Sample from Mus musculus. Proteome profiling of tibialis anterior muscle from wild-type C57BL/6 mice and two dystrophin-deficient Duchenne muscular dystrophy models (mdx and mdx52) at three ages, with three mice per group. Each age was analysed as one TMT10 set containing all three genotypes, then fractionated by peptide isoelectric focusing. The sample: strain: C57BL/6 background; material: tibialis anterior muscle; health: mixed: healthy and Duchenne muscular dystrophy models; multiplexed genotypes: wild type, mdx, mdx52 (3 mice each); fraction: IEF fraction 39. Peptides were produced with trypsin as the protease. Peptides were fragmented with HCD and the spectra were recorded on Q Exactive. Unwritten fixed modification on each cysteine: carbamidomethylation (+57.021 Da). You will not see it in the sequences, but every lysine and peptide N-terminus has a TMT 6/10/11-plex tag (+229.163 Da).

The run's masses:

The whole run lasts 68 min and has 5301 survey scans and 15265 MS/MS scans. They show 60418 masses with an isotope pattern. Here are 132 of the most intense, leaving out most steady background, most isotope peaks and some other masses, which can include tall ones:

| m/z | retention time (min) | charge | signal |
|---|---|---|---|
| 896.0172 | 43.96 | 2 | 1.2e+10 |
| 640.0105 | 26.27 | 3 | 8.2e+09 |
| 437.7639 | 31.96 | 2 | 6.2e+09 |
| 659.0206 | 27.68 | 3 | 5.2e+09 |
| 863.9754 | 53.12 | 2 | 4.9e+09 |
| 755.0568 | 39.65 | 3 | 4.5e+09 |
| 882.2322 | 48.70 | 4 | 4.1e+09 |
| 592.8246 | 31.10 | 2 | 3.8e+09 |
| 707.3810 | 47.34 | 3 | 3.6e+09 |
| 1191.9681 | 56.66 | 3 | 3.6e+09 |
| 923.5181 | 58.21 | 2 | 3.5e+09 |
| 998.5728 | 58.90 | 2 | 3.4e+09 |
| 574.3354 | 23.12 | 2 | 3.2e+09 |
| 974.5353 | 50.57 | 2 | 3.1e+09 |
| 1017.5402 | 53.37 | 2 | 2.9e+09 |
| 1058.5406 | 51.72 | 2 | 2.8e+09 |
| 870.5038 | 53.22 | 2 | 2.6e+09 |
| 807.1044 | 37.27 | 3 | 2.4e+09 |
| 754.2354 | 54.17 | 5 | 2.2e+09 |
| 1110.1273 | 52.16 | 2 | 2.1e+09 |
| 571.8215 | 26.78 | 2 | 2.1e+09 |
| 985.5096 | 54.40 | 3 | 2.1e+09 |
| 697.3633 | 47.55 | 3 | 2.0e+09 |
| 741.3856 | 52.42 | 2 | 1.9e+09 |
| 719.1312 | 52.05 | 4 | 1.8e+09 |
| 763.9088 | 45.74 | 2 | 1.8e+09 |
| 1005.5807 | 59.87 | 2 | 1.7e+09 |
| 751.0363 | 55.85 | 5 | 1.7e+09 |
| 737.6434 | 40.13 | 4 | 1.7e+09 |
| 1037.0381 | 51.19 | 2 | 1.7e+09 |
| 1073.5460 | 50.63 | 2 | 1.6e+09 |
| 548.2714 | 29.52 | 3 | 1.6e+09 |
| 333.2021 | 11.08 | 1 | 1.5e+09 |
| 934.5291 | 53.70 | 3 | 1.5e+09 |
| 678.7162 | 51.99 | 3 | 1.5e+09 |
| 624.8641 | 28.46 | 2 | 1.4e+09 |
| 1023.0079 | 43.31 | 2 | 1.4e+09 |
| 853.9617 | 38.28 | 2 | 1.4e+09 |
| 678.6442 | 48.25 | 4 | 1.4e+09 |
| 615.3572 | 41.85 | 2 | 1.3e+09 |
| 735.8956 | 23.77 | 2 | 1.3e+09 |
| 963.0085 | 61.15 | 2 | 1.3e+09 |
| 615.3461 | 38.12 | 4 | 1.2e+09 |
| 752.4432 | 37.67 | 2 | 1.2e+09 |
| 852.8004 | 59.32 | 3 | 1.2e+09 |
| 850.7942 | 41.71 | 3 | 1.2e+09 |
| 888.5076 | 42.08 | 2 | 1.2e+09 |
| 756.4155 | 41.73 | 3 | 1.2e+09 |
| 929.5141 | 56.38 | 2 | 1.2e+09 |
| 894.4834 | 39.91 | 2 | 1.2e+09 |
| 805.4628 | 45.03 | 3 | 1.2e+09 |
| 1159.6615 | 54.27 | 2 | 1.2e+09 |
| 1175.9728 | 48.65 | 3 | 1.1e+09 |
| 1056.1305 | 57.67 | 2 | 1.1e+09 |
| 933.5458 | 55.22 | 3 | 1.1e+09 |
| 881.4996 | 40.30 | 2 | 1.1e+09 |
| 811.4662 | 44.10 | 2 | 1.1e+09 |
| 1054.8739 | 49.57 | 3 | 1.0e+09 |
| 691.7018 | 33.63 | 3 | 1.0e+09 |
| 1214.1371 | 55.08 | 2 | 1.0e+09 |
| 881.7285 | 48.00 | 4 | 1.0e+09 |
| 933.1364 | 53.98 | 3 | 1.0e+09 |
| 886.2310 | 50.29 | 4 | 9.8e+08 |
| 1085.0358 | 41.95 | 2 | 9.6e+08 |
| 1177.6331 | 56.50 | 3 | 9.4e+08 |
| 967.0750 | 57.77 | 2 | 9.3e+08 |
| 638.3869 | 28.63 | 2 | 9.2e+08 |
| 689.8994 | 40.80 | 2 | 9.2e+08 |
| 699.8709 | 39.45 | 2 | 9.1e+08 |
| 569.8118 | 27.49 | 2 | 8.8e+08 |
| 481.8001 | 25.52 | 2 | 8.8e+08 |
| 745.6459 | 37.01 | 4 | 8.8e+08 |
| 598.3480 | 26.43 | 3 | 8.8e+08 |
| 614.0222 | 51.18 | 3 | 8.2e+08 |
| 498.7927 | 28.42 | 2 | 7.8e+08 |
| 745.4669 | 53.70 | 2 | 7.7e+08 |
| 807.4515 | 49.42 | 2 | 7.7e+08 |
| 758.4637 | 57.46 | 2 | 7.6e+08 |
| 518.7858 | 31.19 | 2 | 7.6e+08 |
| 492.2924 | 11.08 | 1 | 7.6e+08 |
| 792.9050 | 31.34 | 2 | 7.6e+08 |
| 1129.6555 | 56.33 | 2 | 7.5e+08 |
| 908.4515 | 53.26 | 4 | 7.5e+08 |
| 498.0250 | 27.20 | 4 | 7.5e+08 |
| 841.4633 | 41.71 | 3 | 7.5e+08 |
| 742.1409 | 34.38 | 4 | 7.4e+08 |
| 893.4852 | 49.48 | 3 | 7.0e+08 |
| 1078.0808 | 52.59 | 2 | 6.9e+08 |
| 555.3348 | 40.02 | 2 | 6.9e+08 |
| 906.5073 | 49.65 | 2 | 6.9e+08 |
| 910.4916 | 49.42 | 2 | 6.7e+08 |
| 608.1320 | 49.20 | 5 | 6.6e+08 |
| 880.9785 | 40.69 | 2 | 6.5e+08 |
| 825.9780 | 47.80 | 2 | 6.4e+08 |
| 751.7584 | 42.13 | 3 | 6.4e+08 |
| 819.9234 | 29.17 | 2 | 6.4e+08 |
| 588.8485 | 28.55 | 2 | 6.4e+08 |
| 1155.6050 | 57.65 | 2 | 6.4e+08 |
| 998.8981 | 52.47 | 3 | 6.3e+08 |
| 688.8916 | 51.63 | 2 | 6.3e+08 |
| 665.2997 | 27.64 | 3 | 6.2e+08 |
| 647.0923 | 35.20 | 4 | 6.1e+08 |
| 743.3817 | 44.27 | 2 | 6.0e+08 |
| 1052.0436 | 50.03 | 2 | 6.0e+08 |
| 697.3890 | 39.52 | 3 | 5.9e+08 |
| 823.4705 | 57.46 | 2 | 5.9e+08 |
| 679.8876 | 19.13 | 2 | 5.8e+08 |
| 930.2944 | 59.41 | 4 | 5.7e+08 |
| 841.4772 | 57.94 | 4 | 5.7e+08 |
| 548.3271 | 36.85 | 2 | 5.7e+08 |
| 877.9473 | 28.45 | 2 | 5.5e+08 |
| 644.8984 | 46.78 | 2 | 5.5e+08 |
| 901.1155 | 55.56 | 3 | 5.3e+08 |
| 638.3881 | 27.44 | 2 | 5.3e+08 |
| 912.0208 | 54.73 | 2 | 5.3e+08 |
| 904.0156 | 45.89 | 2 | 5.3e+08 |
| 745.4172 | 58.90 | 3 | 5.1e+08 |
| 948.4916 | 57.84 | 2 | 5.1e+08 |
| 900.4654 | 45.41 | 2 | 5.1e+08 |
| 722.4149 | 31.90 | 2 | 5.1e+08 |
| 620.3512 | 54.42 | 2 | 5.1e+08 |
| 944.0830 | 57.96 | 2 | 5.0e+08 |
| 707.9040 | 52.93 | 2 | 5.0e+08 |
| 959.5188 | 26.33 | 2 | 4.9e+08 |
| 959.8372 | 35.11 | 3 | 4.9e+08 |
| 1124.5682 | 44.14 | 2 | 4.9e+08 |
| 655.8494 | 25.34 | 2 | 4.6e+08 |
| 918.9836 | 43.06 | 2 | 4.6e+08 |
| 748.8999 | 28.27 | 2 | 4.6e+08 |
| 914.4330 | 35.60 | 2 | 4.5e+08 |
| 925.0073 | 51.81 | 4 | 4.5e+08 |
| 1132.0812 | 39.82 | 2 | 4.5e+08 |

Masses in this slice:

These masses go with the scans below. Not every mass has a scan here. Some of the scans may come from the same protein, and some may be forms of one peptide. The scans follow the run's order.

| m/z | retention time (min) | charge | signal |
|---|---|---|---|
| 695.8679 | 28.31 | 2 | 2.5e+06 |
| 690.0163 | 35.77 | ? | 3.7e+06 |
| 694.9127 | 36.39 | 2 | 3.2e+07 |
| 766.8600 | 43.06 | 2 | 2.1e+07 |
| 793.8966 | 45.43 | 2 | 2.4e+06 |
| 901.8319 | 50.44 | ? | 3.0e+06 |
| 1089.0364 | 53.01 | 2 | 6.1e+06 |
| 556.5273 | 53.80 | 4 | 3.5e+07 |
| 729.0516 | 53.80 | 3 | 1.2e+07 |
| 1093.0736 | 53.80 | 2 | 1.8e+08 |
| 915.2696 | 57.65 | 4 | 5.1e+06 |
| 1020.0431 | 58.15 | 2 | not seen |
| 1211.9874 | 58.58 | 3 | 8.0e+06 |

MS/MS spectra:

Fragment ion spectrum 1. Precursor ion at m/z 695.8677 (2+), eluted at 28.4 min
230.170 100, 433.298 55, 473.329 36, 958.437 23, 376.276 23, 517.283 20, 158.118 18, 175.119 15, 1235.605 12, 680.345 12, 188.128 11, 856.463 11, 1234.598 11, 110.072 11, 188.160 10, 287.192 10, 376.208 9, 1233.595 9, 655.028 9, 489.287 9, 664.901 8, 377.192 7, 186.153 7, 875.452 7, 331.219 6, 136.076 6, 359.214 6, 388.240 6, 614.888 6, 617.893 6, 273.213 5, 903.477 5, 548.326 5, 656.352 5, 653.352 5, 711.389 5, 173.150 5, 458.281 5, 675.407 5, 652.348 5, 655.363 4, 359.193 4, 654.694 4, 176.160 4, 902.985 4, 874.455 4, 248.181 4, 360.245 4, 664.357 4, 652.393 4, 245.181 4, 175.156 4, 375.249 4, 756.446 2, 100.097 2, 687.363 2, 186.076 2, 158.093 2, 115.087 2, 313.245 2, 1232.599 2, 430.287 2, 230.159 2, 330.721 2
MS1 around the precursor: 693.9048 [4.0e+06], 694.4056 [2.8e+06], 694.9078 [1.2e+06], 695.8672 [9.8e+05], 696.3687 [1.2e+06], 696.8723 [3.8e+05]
Assigned peaks: y1 at 376.276, y2 at 433.298, y3 at 548.326, y4 at 711.389, y5 at 874.455, b1 at 287.192, b2 at 388.240, b3 at 517.283, b4 at 680.345, b6 at 958.437, a2 at 360.245, a3 at 489.287, a4 at 652.348, imm Y at 136.076, intact tag at 230.170
Candidate: GTEYYDGK [99%]

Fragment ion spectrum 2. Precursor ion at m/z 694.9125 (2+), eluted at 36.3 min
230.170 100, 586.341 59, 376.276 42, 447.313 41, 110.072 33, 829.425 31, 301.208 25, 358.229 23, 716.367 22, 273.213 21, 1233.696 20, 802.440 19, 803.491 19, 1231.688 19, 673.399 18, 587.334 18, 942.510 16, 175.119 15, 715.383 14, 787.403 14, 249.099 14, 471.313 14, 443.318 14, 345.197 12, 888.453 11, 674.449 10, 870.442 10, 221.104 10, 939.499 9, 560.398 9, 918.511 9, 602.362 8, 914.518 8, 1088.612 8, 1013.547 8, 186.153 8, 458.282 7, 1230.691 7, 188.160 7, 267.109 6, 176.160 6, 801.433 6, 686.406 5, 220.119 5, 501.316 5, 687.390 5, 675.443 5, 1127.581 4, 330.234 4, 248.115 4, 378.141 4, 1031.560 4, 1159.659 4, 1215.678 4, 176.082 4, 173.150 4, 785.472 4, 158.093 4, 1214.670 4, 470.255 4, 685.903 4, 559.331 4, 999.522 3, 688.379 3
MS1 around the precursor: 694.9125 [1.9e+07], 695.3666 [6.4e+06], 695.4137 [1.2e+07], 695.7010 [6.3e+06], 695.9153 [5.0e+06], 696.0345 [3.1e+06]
Assigned peaks: y1 at 376.276, y2 at 447.313, y3 at 560.398, y5 at 803.491, b1 at 345.197, b2 at 458.282, b3 at 586.341, b4 at 715.383, b5 at 829.425, b6 at 942.510, b7 at 1013.547, y5-H2O at 785.472, y6-NH3 at 914.518, a4 at 687.390, a5 at 801.433, precursor-H2O 2+ at 685.903, precursor-NH3 2+ at 686.406, intact tag at 230.170
Candidate: DIQENIAK [35%]; else DIQENAIK [25%]
These differ by one swap of neighbours.

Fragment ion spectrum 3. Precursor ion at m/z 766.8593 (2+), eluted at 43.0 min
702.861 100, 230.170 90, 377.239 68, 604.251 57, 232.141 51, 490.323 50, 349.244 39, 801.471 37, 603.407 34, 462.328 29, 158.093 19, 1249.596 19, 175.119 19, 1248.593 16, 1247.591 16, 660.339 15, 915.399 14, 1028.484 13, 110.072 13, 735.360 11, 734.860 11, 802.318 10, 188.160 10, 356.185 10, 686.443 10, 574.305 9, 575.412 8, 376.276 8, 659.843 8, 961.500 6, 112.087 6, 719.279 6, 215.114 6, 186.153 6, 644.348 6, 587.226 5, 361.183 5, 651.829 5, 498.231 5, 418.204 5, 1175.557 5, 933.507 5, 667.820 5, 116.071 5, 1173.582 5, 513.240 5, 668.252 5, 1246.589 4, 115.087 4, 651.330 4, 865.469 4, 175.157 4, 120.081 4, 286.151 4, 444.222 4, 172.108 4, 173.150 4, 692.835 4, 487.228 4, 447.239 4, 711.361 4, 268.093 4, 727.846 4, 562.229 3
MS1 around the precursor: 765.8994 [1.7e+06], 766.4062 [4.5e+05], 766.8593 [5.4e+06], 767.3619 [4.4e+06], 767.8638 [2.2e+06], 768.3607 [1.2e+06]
Assigned peaks: y1 at 175.119, y2 at 232.141, y3 at 361.183, y5 at 668.252, b1 at 377.239, b2 at 490.323, b3 at 603.407, b5 at 865.469, y1-NH3 at 158.093, y2-NH3 at 215.114, y4-CH4SO at 444.222, y5-CH4SO at 604.251, y6-CH4SO at 719.279, b4-CH4SO at 686.443, b5-CH4SO at 801.471, b6-CH4SO at 961.500, a1 at 349.244, a2 at 462.328, a3 at 575.412, precursor-CH4SO 2+ at 734.860, imm R-NH3 at 112.087, imm F at 120.081, intact tag at 230.170, precursor-CH4SO 2+ 13C at 735.360
Candidate: FILM[Oxidation]DCM[Oxidation]EGR [99%]

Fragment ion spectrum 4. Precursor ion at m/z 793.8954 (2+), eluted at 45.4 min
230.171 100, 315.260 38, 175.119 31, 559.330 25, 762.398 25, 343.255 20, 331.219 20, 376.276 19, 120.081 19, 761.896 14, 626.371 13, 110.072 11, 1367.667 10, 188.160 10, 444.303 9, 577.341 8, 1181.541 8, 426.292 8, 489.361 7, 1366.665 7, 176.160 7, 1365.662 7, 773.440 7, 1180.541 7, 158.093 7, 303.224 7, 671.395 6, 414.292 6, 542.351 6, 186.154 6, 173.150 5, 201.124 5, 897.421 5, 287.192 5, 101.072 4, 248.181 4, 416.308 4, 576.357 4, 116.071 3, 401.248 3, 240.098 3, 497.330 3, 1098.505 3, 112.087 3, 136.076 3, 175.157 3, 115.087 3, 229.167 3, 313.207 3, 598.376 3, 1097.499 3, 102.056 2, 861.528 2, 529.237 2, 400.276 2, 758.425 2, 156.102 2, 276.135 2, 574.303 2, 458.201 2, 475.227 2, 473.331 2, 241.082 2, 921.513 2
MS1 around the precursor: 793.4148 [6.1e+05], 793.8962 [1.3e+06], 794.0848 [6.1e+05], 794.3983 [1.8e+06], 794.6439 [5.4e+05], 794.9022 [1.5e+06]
Assigned peaks: y1 at 175.119, y4 at 475.227, y7 at 897.421, y9 at 1097.499, b1 at 343.255, y1-NH3 at 158.093, y4-NH3 at 458.201, y10-CH4SO at 1180.541, b2-CH4SO at 426.292, b3-CH4SO at 497.330, b4-CH4SO at 626.371, b5-CH4SO at 773.440, a1 at 315.260, precursor-CH4SO 2+ at 761.896, imm Q at 101.072, imm E at 102.056, imm R-NH3 at 112.087, imm F at 120.081, intact tag at 230.171, precursor-CH4SO 2+ 13C at 762.398, y9 13C at 1098.505, y10-CH4SO 13C at 1181.541
Candidate: IM[Oxidation]AEFFQQGDR [99%]

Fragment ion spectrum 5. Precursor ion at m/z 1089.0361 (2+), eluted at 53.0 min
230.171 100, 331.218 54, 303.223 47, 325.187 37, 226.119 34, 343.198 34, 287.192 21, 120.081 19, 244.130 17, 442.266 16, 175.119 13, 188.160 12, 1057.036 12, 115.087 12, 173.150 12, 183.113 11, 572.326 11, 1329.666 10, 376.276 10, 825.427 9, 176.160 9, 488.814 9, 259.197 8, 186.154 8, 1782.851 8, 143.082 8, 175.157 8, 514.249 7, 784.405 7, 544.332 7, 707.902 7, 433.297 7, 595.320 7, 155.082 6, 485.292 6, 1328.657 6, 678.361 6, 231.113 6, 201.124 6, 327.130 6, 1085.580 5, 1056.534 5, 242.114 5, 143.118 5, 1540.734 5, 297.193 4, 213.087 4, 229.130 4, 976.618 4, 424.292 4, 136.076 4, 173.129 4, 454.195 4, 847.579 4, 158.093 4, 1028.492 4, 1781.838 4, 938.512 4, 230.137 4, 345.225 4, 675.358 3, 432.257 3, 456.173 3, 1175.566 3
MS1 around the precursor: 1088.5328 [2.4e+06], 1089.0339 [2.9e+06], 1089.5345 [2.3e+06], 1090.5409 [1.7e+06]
Assigned peaks: y1 at 175.119, y3 at 345.225, y4 at 432.257, y5 at 595.320, b1 at 331.218, b3 at 485.292, b4 at 572.326, b6 at 784.405, y1-NH3 at 158.093, y2-NH3 at 229.130, y6-CH4SO at 678.361, y7-CH4SO at 825.427, y8-CH4SO at 938.512, y9-CH4SO at 1085.580, y11-CH4SO at 1328.657, a1 at 303.223, a4 at 544.332, precursor-CH4SO 2+ at 1056.534, internal PGS at 242.114, internal PDN at 327.130, internal PGSPD at 454.195, internal PDNE at 456.173, imm F at 120.081, imm Y at 136.076, intact tag at 230.171, precursor-CH4SO 2+ 13C at 1057.036, y11-CH4SO 13C at 1329.666
Candidate: TPGSPDNEFLFM[Oxidation]YSVAR at M+1 [99%]

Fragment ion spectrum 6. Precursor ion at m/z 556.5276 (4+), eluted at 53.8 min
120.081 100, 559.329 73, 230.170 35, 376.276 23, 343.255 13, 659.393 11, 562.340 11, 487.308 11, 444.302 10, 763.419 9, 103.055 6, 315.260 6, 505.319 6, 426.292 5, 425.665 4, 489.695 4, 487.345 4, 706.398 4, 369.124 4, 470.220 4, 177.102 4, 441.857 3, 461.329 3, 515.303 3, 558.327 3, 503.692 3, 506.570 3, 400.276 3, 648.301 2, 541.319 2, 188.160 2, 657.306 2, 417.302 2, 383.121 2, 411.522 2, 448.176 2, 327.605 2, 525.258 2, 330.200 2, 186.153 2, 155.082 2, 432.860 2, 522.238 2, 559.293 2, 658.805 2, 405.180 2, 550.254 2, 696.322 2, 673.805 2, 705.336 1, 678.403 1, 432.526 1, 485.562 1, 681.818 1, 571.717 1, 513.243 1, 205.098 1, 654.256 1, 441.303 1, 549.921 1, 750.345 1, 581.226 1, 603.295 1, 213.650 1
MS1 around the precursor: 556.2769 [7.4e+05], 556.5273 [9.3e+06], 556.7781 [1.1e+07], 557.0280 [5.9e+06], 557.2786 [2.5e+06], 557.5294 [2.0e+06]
Assigned peaks: -
Candidate: not identified

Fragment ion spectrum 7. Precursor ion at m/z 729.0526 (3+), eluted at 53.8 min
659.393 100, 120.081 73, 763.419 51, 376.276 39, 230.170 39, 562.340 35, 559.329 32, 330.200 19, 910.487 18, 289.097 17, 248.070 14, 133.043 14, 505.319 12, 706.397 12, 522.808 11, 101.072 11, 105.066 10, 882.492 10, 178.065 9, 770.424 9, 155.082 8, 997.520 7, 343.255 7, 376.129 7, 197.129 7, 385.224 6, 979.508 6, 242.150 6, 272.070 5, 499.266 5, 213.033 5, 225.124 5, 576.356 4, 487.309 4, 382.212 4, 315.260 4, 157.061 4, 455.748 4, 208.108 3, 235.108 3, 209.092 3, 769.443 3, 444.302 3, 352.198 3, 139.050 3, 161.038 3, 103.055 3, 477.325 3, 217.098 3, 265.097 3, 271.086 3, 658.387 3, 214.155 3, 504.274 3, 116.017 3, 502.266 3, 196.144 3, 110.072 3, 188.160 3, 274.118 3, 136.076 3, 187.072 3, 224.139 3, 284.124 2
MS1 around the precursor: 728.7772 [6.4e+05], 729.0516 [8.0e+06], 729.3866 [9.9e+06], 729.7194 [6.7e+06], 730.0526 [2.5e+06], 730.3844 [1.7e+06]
Assigned peaks: y1 at 376.276, y2 at 505.319, y3 at 562.340, y4 at 659.393, y4 2+ at 330.200, b1 at 343.255, b2 at 444.302, b3 at 559.329, b4 at 706.397, b5 at 763.419, b6 at 910.487, b7 at 997.520, y2-H2O at 487.309, y5-H2O at 769.443, y5-NH3 at 770.424, y5-H2O 2+ at 385.224, b7-H2O at 979.508, a1 at 315.260, a6 at 882.492, internal PG at 155.082, internal GE at 187.072, internal QL-CO at 214.155, internal FS-H2O at 217.098, internal FS at 235.108, internal QL at 242.150, internal SC at 248.070, internal PGE at 284.124, internal CQ at 289.097, internal SCQ at 376.129, imm Q at 101.072, imm F at 120.081, imm C(cam) at 133.043, intact tag at 230.170
Candidate: LTDFGFSCQLQPGEK [99%]

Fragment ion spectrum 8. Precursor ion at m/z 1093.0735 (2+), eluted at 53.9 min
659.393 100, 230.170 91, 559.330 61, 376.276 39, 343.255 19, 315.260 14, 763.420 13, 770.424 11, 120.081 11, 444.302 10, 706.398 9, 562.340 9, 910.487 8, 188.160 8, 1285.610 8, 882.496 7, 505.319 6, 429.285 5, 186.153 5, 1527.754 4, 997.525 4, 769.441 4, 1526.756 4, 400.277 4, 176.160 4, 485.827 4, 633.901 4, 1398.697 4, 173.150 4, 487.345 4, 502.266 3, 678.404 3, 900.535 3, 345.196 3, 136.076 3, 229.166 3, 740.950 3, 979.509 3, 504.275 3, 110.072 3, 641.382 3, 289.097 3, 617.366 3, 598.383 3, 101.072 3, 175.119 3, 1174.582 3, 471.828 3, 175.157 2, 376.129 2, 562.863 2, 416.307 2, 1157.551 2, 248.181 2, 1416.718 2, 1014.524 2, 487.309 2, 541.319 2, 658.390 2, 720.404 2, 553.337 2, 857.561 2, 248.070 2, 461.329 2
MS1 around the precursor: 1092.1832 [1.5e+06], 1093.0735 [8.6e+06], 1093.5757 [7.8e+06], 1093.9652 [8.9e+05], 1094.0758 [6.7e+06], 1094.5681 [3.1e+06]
The same neutral mass as scan 7, at another charge and at about the same time. Recurring here: scan 7's b4, b5, b6, b7, y1, y2, y3 and y4.
Assigned peaks: y1 at 376.276, y2 at 505.319, y3 at 562.340, y4 at 659.393, y6 at 900.535, b1 at 343.255, b2 at 444.302, b3 at 559.330, b4 at 706.398, b5 at 763.420, b6 at 910.487, b7 at 997.525, b8 at 1157.551, b9 at 1285.610, b10 at 1398.697, b11 at 1526.756, y2-H2O at 487.309, y4-H2O at 641.382, y5-H2O at 769.441, y5-NH3 at 770.424, b3-H2O at 541.319, b7-H2O at 979.509, a1 at 315.260, a2 at 416.307, a4 at 678.404, a6 at 882.496, internal SC at 248.070, internal CQ at 289.097, internal SCQ at 376.129, imm Q at 101.072, imm F at 120.081, intact tag at 230.170, b11 13C at 1527.754
Candidate: LTDFGFSCQLQPGEK [99%]

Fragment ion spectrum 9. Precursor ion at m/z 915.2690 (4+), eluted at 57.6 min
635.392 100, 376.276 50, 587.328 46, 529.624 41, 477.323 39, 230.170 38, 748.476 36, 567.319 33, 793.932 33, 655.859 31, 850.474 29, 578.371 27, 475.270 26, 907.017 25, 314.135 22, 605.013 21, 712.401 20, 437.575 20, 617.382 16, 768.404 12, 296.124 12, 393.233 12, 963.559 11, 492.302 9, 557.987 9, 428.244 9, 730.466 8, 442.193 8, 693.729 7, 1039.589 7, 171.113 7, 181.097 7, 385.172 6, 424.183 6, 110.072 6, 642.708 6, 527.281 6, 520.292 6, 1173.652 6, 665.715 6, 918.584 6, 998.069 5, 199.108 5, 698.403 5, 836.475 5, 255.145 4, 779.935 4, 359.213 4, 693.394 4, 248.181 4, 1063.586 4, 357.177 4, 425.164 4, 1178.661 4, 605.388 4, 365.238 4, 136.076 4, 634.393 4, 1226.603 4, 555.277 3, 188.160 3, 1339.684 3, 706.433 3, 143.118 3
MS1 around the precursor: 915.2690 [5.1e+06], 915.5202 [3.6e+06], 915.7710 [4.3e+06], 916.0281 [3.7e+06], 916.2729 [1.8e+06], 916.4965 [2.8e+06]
Assigned peaks: y1 at 376.276, y2 at 477.323, y3 at 578.371, y4 at 635.392, y5 at 748.476, y7 at 918.584, b1 at 359.213, b3 at 587.328, b6 at 1173.652, b7 2+ at 655.859, b7 3+ at 437.575, b8 2+ at 712.401, b8 3+ at 475.270, b9 2+ at 793.932, b9 3+ at 529.624, b10 2+ at 850.474, b10 3+ at 567.319, b11 2+ at 907.017, b11 3+ at 605.013, b12 2+ at 963.559, b12 3+ at 642.708, b16 2+ at 1178.661, y4-H2O at 617.382, y5-H2O at 730.466, b13-H2O 2+ at 998.069, internal GI-CO at 143.118, internal GI at 171.113, internal PT-H2O at 181.097, internal PT at 199.108, internal PTD-H2O at 296.124, internal PTD at 314.135, internal DAGI at 357.177, internal PTDA at 385.172, internal PTDAG at 442.193, internal PTDAGI at 555.277, imm H at 110.072, imm Y at 136.076, intact tag at 230.170
Candidate: EIDKNDHLYILLSTLEPTDAGILGTTK [99%]
Probable second peptide in the scan: YVITIEDFYSVPR [z=2] - b2 at 492.302, b3 at 605.388, b4 at 706.433, y6 at 768.404, b7 at 1063.586, y10 at 1226.603, y11 at 1339.684

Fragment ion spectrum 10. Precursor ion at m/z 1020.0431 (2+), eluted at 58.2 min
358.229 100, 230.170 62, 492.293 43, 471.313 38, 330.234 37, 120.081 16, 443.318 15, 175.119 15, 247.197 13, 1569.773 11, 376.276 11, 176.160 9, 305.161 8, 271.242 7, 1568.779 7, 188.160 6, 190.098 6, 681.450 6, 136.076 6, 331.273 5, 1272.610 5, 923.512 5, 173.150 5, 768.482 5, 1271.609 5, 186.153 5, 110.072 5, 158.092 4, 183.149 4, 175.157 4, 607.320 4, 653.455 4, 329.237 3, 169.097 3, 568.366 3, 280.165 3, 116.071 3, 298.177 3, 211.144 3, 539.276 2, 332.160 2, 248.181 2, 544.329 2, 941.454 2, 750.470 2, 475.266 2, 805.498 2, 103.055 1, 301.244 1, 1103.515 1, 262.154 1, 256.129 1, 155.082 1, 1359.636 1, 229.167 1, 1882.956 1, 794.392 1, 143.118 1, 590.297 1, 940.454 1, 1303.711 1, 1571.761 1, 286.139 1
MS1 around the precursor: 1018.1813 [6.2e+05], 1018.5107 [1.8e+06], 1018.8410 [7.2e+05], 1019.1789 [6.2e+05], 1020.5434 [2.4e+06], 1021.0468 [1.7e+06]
Assigned peaks: y1 at 175.119, y4 at 492.293, y5 at 607.320, y8 at 940.454, y9 at 1103.515, y11 at 1271.609, y14 at 1568.779, b1 at 358.229, b2 at 471.313, b3 at 568.366, b4 at 681.450, b5 at 768.482, y1-NH3 at 158.092, y2-NH3 at 305.161, y4-NH3 at 475.266, y5-NH3 at 590.297, b5-H2O at 750.470, a1 at 330.234, a2 at 443.318, a4 at 653.455, internal PA at 169.097, internal LP-CO at 183.149, internal LP at 211.144, internal SPA at 256.129, internal PLS-H2O at 280.165, internal DGI at 286.139, internal PLS at 298.177, internal PAY at 332.160, imm F at 120.081, imm Y at 136.076, intact tag at 230.170, y11 13C at 1272.610, y14 13C at 1569.773
Candidate: QLPLSPAYFGEDGIFR [99%]

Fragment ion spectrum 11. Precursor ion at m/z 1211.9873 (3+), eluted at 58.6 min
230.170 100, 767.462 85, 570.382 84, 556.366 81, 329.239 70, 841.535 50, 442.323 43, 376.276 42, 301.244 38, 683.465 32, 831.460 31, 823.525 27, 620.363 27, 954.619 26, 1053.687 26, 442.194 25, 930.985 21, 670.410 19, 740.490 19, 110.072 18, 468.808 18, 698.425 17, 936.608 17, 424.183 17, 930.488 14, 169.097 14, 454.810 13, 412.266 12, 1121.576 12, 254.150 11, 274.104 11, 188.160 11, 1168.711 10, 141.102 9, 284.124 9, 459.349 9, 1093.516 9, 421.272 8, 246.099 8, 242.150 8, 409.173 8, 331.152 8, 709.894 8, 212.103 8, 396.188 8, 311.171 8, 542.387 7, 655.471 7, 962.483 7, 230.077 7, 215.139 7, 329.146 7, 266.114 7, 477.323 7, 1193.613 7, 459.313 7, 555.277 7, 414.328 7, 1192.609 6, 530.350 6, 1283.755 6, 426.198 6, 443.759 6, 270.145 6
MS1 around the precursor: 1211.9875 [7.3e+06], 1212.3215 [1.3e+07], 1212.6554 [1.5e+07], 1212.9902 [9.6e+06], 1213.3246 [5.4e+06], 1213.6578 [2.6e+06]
Assigned peaks: y1 at 376.276, y3 at 620.363, y5 at 831.460, y16 2+ at 962.483, b1 at 329.239, b2 at 442.323, b3 at 570.382, b4 at 683.465, b5 at 740.490, b6 at 841.535, b7 at 954.619, b8 at 1053.687, b9 at 1168.711, y2-CH4SO at 459.313, y3-CH4SO at 556.366, y4-CH4SO at 670.410, y5-CH4SO at 767.462, y8-CH4SO at 1121.576, y9-CH4SO at 1192.609, y16-CH4SO 2+ at 930.488, b6-H2O at 823.525, b7-H2O at 936.608, a1 at 301.244, a2 at 414.328, a3 at 542.387, a4 at 655.471, internal PA-CO at 141.102, internal PA at 169.097, internal PN at 212.103, internal TL at 215.139, internal DN at 230.077, internal IQ at 242.150, internal PAT at 270.145, internal TGD at 274.104, internal DPA at 284.124, internal VDN at 329.146, internal PATGD at 442.194, internal PATGDI at 555.277, imm H at 110.072, intact tag at 230.170, y16-CH4SO 2+ 13C at 930.985, y9-CH4SO 13C at 1193.613
Candidate: VIQLGTLVDNLTVDPATGDILAGCHPNPM[Oxidation]K [90%]

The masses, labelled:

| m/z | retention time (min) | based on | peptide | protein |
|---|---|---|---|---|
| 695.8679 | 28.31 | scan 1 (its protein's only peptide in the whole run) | GTEYYDGK | Ascc3 (rests on one peptide) |
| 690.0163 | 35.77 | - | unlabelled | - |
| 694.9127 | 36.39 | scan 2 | DIQENIAK (only a guess) | - |
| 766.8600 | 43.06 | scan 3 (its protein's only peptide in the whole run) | FILM[Oxidation]DCM[Oxidation]EGR | Lamtor2 (rests on one peptide) |
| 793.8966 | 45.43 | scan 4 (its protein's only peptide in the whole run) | IM[Oxidation]AEFFQQGDR | Pde4a (or a close relative) (rests on one peptide) |
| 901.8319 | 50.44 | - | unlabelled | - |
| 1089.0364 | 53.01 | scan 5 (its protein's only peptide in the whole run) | TPGSPDNEFLFM[Oxidation]YSVAR at M+1 | Ubr3 (rests on one peptide) |
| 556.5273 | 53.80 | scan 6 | unlabelled | - |
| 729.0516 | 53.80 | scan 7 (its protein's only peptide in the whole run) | LTDFGFSCQLQPGEK | Phkg1 (rests on one peptide) |
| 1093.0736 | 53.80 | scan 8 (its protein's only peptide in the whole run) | LTDFGFSCQLQPGEK | Phkg1 (rests on one peptide) |
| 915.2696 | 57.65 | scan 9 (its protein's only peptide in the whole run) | EIDKNDHLYILLSTLEPTDAGILGTTK | Maged2 (rests on one peptide) |
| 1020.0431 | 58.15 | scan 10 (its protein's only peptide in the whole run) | QLPLSPAYFGEDGIFR | Pbxip1 (rests on one peptide) |
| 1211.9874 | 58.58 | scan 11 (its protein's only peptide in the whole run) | VIQLGTLVDNLTVDPATGDILAGCHPNPM[Oxidation]K | Pon3 (rests on one peptide) |